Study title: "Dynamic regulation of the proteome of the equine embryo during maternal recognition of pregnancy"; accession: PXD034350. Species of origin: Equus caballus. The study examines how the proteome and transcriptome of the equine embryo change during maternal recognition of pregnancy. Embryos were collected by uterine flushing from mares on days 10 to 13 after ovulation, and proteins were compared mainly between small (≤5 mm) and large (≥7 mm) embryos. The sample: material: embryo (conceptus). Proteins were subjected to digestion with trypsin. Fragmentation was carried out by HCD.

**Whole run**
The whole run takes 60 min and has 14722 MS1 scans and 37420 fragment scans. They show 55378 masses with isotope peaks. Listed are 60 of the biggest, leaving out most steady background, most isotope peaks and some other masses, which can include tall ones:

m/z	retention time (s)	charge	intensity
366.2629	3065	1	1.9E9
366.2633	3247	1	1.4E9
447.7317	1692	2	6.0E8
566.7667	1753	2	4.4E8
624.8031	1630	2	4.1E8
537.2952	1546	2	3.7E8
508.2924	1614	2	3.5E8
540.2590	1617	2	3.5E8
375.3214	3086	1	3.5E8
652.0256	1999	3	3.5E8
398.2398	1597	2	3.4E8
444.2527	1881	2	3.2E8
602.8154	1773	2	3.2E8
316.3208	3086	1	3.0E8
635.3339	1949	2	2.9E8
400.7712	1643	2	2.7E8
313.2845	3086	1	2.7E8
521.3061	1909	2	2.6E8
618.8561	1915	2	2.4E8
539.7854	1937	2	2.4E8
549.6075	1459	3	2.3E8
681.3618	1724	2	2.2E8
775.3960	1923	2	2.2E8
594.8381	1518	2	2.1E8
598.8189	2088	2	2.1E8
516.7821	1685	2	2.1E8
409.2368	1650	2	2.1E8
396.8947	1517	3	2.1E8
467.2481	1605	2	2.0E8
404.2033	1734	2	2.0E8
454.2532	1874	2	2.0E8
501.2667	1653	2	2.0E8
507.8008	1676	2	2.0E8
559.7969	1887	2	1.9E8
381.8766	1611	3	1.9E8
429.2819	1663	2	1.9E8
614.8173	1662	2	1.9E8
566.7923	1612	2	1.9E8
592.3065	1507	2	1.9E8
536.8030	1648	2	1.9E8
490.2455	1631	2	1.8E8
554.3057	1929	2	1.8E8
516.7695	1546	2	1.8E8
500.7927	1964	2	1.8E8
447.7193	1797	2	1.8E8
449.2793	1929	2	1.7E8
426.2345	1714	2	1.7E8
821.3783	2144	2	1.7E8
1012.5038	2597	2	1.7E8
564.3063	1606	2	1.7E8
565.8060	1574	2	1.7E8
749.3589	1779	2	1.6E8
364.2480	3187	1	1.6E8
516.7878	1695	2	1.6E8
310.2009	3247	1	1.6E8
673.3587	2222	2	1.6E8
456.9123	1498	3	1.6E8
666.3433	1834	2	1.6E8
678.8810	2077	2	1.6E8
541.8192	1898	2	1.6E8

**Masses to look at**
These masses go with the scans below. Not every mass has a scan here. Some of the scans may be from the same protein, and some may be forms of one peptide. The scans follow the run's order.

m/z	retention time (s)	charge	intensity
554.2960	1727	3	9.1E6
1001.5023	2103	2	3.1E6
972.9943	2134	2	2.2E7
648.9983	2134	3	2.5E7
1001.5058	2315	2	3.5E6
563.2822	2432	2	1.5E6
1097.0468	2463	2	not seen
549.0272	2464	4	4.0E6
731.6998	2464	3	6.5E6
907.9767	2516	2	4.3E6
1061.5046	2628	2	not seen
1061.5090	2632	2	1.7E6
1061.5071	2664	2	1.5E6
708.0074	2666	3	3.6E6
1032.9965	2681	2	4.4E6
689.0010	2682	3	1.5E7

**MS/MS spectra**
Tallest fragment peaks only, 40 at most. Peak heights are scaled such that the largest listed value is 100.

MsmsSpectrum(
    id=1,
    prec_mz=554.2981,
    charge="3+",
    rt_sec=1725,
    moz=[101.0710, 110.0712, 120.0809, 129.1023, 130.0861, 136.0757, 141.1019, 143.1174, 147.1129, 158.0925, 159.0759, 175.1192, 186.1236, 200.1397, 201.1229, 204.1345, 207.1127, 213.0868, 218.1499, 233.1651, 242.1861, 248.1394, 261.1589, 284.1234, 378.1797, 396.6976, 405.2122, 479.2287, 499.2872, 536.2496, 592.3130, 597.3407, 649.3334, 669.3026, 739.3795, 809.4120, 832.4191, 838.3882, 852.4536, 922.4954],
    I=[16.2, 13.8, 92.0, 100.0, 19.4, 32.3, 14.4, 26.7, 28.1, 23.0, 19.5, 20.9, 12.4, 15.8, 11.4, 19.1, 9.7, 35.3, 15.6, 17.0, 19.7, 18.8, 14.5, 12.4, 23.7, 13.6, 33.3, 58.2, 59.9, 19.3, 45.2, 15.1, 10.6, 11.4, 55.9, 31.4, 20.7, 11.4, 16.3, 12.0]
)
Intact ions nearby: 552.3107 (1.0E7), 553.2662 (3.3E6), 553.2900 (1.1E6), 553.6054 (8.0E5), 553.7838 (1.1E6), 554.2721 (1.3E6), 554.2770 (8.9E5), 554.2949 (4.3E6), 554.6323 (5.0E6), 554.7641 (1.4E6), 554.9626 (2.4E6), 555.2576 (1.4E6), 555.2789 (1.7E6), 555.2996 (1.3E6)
Peak annotations:
  147.11 y1
  218.15 y2
  378.18 y3
  479.23 y4
  592.31 y5
  739.38 y6
  186.12 b1
  597.34 b5
  809.41 b7
  405.21 b7(2+)
  922.50 b8
  129.10 y1-18
  130.09 y1-17
  200.14 y2-18
  201.12 y2-17
  396.70 b7-17(2+)
  213.09 int(PD)
  233.17 int(IF-28)
  261.16 int(IF)
  120.08 immonium F
Suggested sequence: [Carbamidomethyl]-KGKPEPDIFLTC[Carbamidomethyl]AK, possible, 40%; or KGKPE[Carbamidomethyl]PDIFLTC[Carbamidomethyl]AK, unlikely, 15%; or K[Carbamidomethyl]GKPEPDIFLTC[Carbamidomethyl]AK, unlikely, 10%; or KGK[Carbamidomethyl]PEPDIFLTC[Carbamidomethyl]AK, unlikely, 5%
From: Pseudouridine-5'-phosphatase (PUDP, A0A3Q2IC83), if the peptide is right

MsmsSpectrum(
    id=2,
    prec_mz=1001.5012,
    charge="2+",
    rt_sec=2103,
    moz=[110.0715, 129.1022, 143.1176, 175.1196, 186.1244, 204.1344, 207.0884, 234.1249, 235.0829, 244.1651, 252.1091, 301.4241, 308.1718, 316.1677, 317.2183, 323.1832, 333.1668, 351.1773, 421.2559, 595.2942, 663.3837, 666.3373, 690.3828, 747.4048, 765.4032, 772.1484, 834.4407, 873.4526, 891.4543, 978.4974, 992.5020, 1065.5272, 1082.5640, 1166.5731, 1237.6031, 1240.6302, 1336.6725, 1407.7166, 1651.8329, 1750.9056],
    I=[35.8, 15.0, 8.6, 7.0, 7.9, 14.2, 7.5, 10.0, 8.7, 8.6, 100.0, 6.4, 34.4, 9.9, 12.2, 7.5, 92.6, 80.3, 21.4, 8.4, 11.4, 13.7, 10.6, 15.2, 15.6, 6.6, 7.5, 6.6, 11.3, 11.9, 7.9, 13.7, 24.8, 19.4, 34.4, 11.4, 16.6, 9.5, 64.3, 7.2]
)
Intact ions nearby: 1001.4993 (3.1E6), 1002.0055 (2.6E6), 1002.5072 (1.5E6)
Peak annotations: none
Suggested sequence: no reliable match

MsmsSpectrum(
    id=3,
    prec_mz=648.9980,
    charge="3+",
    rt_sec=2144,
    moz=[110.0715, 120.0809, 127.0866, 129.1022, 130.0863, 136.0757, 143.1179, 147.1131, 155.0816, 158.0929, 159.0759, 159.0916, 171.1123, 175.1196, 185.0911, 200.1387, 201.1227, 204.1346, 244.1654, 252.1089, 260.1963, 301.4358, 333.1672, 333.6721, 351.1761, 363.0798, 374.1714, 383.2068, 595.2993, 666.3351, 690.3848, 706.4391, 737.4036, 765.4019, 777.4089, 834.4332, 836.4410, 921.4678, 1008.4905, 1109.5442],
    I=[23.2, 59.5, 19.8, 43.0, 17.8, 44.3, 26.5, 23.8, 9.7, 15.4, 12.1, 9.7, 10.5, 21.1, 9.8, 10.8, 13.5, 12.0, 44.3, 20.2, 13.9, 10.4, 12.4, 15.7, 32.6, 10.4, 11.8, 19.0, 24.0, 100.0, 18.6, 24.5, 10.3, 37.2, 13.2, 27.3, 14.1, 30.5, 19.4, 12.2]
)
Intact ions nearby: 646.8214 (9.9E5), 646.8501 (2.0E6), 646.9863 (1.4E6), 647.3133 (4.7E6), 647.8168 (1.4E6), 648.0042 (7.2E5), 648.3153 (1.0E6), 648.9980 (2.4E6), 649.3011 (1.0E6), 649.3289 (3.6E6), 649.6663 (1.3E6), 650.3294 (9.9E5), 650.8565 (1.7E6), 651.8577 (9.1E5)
Peak annotations:
  147.11 y1
  260.20 y2
  690.38 y6
  777.41 y7
  834.43 y8
  921.47 y9
  1008.49 y10
  1109.54 y11
  252.11 b2
  351.18 b3
  595.30 b5
  666.34 b6
  333.67 b6(2+)
  765.40 b7
  383.21 b7(2+)
  836.44 b8
  129.10 y1-18
  130.09 y1-17
  333.17 b3-18
  737.40 a7
  127.09 int(GP-28)
  143.12 int(AV-28)
  155.08 int(GP)
  171.11 int(AV)
  374.17 int(PFE)
  110.07 immonium H
  120.08 immonium F
Suggested sequence: HNVPFAVATSSGSGPFELK, confident, 99%
From: Pseudouridine-5'-phosphatase (PUDP, A0A3Q2IC83)

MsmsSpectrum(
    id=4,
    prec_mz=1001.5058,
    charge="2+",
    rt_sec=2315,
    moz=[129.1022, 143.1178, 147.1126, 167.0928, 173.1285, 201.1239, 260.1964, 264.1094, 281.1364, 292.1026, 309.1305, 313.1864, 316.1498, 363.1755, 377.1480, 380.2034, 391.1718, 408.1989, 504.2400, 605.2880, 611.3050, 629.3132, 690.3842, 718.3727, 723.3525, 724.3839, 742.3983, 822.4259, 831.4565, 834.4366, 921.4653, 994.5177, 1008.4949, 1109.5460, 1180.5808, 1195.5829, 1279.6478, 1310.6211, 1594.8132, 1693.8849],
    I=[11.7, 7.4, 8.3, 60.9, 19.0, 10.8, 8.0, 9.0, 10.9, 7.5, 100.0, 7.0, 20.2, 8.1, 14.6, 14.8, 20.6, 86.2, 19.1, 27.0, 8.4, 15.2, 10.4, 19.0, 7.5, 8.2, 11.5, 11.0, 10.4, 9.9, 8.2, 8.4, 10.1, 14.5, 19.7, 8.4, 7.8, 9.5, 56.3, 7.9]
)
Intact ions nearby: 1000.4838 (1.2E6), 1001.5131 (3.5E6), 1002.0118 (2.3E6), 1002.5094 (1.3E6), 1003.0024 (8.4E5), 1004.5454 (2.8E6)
Against scan 3, this peptide measures about 57.02 Da heavier. Shared peaks include that scan's y1, y2, y6, y8, y9, y10 and y11. Shifted by that mass: scan 3's b2 to 309.13, b3 to 408.20, b6 to 723.35, b7 to 822.43.
Peak annotations:
  147.11 y1
  260.20 y2
  690.38 y6
  834.44 y8
  921.47 y9
  1008.49 y10
  1109.55 y11
  1180.58 y12
  1279.65 y13
  1594.81 y16
  1693.88 y17
  309.13 b2
  408.20 b3
  723.35 b6
  822.43 b7
  994.52 b9
  129.10 y1-18
  292.10 b2-17
  391.17 b3-17
  167.09 a1
  281.14 a2
  380.20 a3
Suggested sequence: [Carbamidomethyl]-HNVPFAVATSSGSGPFELK, possible, 50%; or H[Carbamidomethyl]NVPFAVATSSGSGPFELK, unlikely, 20%
From: Pseudouridine-5'-phosphatase (PUDP, A0A3Q2IC83), if the peptide is right

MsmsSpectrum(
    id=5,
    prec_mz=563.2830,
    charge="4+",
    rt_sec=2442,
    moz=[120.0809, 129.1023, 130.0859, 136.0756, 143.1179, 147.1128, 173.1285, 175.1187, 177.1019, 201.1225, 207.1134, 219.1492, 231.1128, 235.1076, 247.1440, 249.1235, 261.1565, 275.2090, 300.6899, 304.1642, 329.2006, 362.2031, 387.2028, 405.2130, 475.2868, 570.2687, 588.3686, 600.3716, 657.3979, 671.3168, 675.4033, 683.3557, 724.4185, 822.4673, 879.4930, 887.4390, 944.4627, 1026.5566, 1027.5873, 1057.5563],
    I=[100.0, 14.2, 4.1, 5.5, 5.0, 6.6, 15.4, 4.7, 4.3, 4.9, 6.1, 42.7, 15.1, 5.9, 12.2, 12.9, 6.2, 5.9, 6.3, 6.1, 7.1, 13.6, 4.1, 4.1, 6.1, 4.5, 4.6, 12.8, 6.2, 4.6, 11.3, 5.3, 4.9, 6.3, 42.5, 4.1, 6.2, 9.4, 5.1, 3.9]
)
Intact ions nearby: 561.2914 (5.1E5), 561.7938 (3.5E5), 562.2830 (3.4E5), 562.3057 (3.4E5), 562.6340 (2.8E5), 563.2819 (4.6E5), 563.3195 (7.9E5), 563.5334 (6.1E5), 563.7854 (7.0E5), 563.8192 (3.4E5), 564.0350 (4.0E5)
Peak annotations:
  147.11 y1
  275.21 y2
  600.37 y5
  300.69 y5(2+)
  887.44 y7
  944.46 y8
  1057.56 y9
  129.10 y1-18
  130.09 y1-17
  249.12 a2
  120.08 immonium F
Suggested sequence: EFFSLFDHAVLGDD[Carbamidomethyl]PEVKK, unlikely, 20%; or EFFSLFDHAVLGD[Carbamidomethyl]DPEVKK, unlikely, 15%
From: Pseudouridine-5'-phosphatase (PUDP, A0A3Q2IC83), if the peptide is right

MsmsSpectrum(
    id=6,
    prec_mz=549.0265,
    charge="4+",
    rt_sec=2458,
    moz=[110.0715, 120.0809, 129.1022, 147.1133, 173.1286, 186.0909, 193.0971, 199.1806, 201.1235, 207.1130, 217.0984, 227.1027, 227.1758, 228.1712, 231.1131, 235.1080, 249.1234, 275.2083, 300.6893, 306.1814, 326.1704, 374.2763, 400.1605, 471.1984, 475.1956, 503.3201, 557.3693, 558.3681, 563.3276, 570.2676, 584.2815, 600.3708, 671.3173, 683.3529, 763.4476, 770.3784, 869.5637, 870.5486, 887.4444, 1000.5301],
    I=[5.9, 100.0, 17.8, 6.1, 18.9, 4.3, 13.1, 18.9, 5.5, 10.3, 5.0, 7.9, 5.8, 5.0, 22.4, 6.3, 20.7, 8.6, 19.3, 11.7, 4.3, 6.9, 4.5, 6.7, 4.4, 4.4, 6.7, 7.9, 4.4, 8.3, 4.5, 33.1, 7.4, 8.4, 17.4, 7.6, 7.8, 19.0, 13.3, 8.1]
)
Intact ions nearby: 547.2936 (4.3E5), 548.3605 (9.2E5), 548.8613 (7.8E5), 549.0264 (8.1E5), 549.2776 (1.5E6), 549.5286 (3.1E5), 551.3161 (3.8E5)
Peak annotations:
  147.11 y1
  275.21 y2
  374.28 y3
  503.32 y4
  600.37 y5
  300.69 y5(2+)
  887.44 y8
  1000.53 y9
  129.10 y1-18
  249.12 a2
  173.13 int(SL-28)
  201.12 int(SL)
  207.11 int(FS-28)
  217.10 int(FS-18)
  227.10 int(PE)
  228.17 int(VK)
  235.11 int(FS)
  326.17 int(PEV)
  400.16 int(FDH)
  471.20 int(FDHA)
  110.07 immonium H
  120.08 immonium F
Suggested sequence: EFFSLFDHAVLGDDPEVKK, probable, 90%
From: Pseudouridine-5'-phosphatase (PUDP, A0A3Q2IC83)

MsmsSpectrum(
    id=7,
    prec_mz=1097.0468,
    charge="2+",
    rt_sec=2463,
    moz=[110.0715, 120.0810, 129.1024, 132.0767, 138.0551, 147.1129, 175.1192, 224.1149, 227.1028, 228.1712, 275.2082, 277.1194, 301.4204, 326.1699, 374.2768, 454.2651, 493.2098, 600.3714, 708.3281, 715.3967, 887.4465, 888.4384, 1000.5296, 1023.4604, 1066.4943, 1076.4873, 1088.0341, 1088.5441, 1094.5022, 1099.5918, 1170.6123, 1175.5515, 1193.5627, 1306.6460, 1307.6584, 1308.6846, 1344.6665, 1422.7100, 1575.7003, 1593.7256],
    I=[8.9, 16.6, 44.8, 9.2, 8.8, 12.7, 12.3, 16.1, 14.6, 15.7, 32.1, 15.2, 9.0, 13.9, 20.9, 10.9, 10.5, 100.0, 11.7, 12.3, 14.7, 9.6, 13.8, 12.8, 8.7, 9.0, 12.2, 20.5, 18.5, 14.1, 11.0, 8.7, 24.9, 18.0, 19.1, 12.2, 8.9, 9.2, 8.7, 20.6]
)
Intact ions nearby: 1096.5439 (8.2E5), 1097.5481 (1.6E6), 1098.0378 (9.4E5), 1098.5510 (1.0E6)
The same neutral mass as scan 6, at another charge and at about the same time. Recurring here: scan 6's y1, y2, y3, y5, y8 and y9.
Peak annotations:
  147.11 y1
  275.21 y2
  374.28 y3
  600.37 y5
  715.40 y6
  887.45 y8
  1000.53 y9
  1099.59 y10
  1422.71 y13
  277.12 b2
  1023.46 b8
  1094.50 b9
  1193.56 b10
  1306.65 b11
  1593.73 b14
  129.10 y1-18
  493.21 b4-18
  1076.49 b9-18
  1175.55 b10-18
  1575.70 b14-18
  1066.49 a9
  1088.03 parent-18(2+)
  1088.54 parent-17(2+)
  227.10 int(PE)
  228.17 int(VK)
  326.17 int(PEV)
  454.27 int(PEVK)
  110.07 immonium H
  120.08 immonium F
  1307.66 b11+i
Suggested sequence: EFFSLFDHAVLGDDPEVKK, confident, 99%
From: Pseudouridine-5'-phosphatase (PUDP, A0A3Q2IC83)

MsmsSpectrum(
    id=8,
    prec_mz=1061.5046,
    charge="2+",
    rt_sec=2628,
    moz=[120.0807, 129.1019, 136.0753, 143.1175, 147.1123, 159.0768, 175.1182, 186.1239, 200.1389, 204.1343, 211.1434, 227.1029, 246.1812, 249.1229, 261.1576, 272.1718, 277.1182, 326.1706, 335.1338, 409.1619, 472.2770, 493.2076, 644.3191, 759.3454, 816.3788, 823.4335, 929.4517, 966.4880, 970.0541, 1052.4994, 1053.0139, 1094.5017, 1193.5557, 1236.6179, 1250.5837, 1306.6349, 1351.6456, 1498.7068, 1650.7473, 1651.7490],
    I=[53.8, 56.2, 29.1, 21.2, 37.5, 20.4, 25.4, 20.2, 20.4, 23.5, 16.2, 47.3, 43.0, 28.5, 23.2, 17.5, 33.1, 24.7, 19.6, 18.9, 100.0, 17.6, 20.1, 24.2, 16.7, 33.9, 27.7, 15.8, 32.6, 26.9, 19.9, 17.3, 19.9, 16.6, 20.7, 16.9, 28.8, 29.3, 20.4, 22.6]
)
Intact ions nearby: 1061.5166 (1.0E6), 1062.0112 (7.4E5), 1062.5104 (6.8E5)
Relative to scan 6, the neutral mass is about 71.08 Da lighter. The peaks in common include that scan's y1. Moved by the same mass: that scan's y8 to 816.38 (y7 here), y9 to 929.45 (y8 here).
Peak annotations:
  147.11 y1
  246.18 y2
  472.28 y4
  644.32 y5
  759.35 y6
  816.38 y7
  929.45 y8
  1236.62 y11
  1351.65 y12
  1498.71 y13
  277.12 b2
  1094.50 b9
  1193.56 b10
  1306.63 b11
  1650.75 b14
  129.10 y1-18
  493.21 b4-18
  249.12 a2
  1052.50 parent-18(2+)
  1053.01 parent-17(2+)
  227.10 int(PE)
  261.16 int(LF)
  326.17 int(PEV)
  120.08 immonium F
  1651.75 b14+i
Suggested sequence: EFFSLFDHAVLGDD[Carbamidomethyl]PEVK, likely, 70%
From: Pseudouridine-5'-phosphatase (PUDP, A0A3Q2IC83), if the peptide is right

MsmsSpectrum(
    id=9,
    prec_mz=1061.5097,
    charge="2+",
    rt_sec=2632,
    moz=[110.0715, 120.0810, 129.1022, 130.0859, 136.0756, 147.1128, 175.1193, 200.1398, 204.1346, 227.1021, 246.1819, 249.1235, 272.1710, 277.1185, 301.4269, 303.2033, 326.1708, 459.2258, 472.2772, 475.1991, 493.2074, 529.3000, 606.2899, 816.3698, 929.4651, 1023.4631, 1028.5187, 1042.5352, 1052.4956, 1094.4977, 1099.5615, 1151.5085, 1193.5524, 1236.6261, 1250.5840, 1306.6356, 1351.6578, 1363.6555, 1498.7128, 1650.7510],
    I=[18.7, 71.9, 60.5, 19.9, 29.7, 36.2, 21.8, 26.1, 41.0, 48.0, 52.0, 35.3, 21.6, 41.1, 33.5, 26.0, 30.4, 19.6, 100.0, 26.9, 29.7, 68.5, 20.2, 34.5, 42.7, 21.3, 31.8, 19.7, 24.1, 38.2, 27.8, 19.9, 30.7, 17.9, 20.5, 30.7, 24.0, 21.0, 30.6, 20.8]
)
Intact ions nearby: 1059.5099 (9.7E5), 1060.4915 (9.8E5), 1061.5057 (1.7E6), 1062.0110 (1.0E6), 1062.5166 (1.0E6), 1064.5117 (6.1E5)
Peak annotations:
  147.11 y1
  246.18 y2
  472.28 y4
  816.37 y7
  929.47 y8
  1028.52 y9
  1099.56 y10
  1236.63 y11
  1351.66 y12
  1498.71 y13
  277.12 b2
  1023.46 b8
  1094.50 b9
  1193.55 b10
  1306.64 b11
  1363.66 b12
  1650.75 b14
  129.10 y1-18
  130.09 y1-17
  493.21 b4-18
  606.29 b5-18
  249.12 a2
  1052.50 parent-18(2+)
  227.10 int(PE)
  326.17 int(PEV)
  110.07 immonium H
  120.08 immonium F
Suggested sequence: EFFSLFDHAVLGDD[Carbamidomethyl]PEVK, possible, 40%; or EFFSLFDHAVLGD[Carbamidomethyl]DPEVK, unlikely, 35%
From: Pseudouridine-5'-phosphatase (PUDP, A0A3Q2IC83), if the peptide is right

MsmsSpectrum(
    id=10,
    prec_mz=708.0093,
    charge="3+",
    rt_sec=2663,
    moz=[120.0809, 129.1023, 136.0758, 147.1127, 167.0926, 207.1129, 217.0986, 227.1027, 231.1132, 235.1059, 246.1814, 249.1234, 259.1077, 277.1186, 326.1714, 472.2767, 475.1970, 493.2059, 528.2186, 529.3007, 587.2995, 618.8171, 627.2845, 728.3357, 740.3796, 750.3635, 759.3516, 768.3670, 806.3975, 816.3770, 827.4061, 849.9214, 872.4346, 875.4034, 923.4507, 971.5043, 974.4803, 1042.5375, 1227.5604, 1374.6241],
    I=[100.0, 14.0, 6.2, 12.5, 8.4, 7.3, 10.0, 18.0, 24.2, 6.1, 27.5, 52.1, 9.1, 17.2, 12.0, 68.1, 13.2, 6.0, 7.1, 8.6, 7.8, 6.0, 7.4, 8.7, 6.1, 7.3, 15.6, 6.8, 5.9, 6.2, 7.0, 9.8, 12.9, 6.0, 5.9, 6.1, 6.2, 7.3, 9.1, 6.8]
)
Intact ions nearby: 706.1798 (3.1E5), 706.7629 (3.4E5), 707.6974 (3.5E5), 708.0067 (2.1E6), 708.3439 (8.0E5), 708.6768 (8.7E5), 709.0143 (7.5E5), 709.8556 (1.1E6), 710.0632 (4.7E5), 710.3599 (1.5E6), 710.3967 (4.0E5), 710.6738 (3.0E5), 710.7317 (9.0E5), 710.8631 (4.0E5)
Peak annotations:
  147.11 y1
  246.18 y2
  472.28 y4
  587.30 y5
  759.35 y7
  872.43 y8
  971.50 y9
  1042.54 y10
  618.82 y11(2+)
  806.40 y14(2+)
  849.92 y15(2+)
  923.45 y16(2+)
  277.12 b2
  768.37 b13(2+)
  129.10 y1-18
  259.11 b2-18
  493.21 b4-18
  249.12 a2
  207.11 int(FS-28)
  217.10 int(FS-18)
  227.10 int(PE)
  235.11 int(FS)
  326.17 int(PEV)
  528.22 int(FDH[Carbamidomethyl]A)
  120.08 immonium F
Suggested sequence: EFFSLFDH[Carbamidomethyl]AVLGDDPEVK, probable, 85%; or EFFSLFD[Carbamidomethyl]HAVLGDDPEVK, unlikely, 5%
From: Pseudouridine-5'-phosphatase (PUDP, A0A3Q2IC83)

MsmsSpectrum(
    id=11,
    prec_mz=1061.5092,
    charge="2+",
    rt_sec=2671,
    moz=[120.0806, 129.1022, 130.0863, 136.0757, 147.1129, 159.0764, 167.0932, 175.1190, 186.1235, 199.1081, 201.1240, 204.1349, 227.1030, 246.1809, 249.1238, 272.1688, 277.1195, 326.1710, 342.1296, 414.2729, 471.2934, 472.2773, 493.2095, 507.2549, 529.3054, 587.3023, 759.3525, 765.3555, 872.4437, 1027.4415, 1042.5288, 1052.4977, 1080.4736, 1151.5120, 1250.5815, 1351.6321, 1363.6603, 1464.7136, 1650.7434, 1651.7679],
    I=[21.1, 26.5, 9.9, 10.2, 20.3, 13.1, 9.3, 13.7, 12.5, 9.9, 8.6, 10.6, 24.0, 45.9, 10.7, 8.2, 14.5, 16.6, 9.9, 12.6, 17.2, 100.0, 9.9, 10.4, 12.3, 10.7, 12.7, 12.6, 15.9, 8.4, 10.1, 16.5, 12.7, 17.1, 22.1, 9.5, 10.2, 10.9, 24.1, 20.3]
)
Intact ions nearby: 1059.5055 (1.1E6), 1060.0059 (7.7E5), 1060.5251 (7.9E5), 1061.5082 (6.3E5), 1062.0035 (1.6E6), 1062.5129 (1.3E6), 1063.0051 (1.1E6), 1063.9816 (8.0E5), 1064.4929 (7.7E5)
Peak annotations:
  147.11 y1
  246.18 y2
  472.28 y4
  587.30 y5
  759.35 y7
  872.44 y8
  1042.53 y10
  1351.63 y12
  277.12 b2
  1080.47 b8
  1151.51 b9
  1250.58 b10
  1363.66 b11
  1650.74 b14
  129.10 y1-18
  130.09 y1-17
  493.21 b4-18
  249.12 a2
  1052.50 parent-18(2+)
  199.11 int(PE-28)
  201.12 int(SL)
  227.10 int(PE)
  326.17 int(PEV)
  342.13 int(DPE)
  120.08 immonium F
Suggested sequence: EFFSLFDH[Carbamidomethyl]AVLGDDPEVK, possible, 45%; or EFFSLFD[Carbamidomethyl]HAVLGDDPEVK, unlikely, 25%
From: Pseudouridine-5'-phosphatase (PUDP, A0A3Q2IC83), if the peptide is right

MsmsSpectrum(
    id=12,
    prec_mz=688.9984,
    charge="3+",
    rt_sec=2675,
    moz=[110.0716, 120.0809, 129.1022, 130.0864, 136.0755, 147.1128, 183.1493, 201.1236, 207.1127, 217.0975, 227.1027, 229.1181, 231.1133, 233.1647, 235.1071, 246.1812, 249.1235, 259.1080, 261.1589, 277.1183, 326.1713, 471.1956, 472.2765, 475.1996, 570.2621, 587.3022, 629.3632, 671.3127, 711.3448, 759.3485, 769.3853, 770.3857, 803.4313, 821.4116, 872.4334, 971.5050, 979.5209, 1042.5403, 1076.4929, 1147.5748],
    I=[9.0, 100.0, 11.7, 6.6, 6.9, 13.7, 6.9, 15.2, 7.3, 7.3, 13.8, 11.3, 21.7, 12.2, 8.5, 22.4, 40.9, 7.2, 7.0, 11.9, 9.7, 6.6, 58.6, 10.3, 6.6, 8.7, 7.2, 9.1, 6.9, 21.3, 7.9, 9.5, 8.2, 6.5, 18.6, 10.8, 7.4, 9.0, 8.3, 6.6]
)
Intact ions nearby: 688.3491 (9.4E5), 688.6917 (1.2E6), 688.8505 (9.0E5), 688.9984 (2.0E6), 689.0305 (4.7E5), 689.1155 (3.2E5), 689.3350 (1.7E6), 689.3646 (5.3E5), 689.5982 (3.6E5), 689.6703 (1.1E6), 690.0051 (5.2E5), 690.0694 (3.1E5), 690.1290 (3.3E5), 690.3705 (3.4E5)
Relative to scan 10, the neutral mass is about 57.03 Da lighter. Shared peaks include scan 10's y1, y2, y4, y5, y7, y8, y9 and y10. Shifted by that mass, divided by the ion's charge: that scan's y15(2+) to 821.41.
Peak annotations:
  147.11 y1
  246.18 y2
  472.28 y4
  587.30 y5
  759.35 y7
  872.43 y8
  971.51 y9
  1042.54 y10
  821.41 y15(2+)
  277.12 b2
  129.10 y1-18
  130.09 y1-17
  769.39 y14-17(2+)
  259.11 b2-18
  1076.49 b9-18
  249.12 a2
  201.12 int(SL)
  207.11 int(FS-28)
  217.10 int(FS-18)
  227.10 int(PE)
  229.12 int(EV)
  233.16 int(LF-28)
  235.11 int(FS)
  261.16 int(LF)
  326.17 int(PEV)
  471.20 int(FDHA)
  110.07 immonium H
  120.08 immonium F
Suggested sequence: EFFSLFDHAVLGDDPEVK, confident, 99%
From: Pseudouridine-5'-phosphatase (PUDP, A0A3Q2IC83)

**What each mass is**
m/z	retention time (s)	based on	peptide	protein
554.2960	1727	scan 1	[Carbamidomethyl]-KGKPEPDIFLTC[Carbamidomethyl]AK (only a guess)	PUDP, if the peptide is right
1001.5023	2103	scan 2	unlabelled	-
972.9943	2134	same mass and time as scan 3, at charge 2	HNVPFAVATSSGSGPFELK	PUDP
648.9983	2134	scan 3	HNVPFAVATSSGSGPFELK	PUDP
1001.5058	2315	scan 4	[Carbamidomethyl]-HNVPFAVATSSGSGPFELK (uncertain)	PUDP, if the peptide is right
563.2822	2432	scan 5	EFFSLFDHAVLGDD[Carbamidomethyl]PEVKK (only a guess)	PUDP, if the peptide is right
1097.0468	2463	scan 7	EFFSLFDHAVLGDDPEVKK	PUDP
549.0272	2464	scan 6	EFFSLFDHAVLGDDPEVKK	PUDP
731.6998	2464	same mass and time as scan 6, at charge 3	EFFSLFDHAVLGDDPEVKK	PUDP
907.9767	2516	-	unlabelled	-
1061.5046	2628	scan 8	EFFSLFDHAVLGDD[Carbamidomethyl]PEVK (uncertain)	PUDP, if the peptide is right
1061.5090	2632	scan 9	EFFSLFDHAVLGDD[Carbamidomethyl]PEVK (only a guess)	PUDP, if the peptide is right
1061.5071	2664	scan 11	EFFSLFDH[Carbamidomethyl]AVLGDDPEVK (only a guess)	PUDP, if the peptide is right
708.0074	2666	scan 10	EFFSLFDH[Carbamidomethyl]AVLGDDPEVK (site uncertain)	PUDP
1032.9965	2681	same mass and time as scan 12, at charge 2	EFFSLFDHAVLGDDPEVK	PUDP
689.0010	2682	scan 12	EFFSLFDHAVLGDDPEVK	PUDP

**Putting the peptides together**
- Scans 3, 6, 7, 10 and 12: 3 peptides of Pseudouridine-5'-phosphatase (PUDP, A0A3Q2IC83). These scans cover residues 108-126 and 132-150 of its 231 residues. Scans 1, 4, 5, 8, 9 and 11 may belong here too.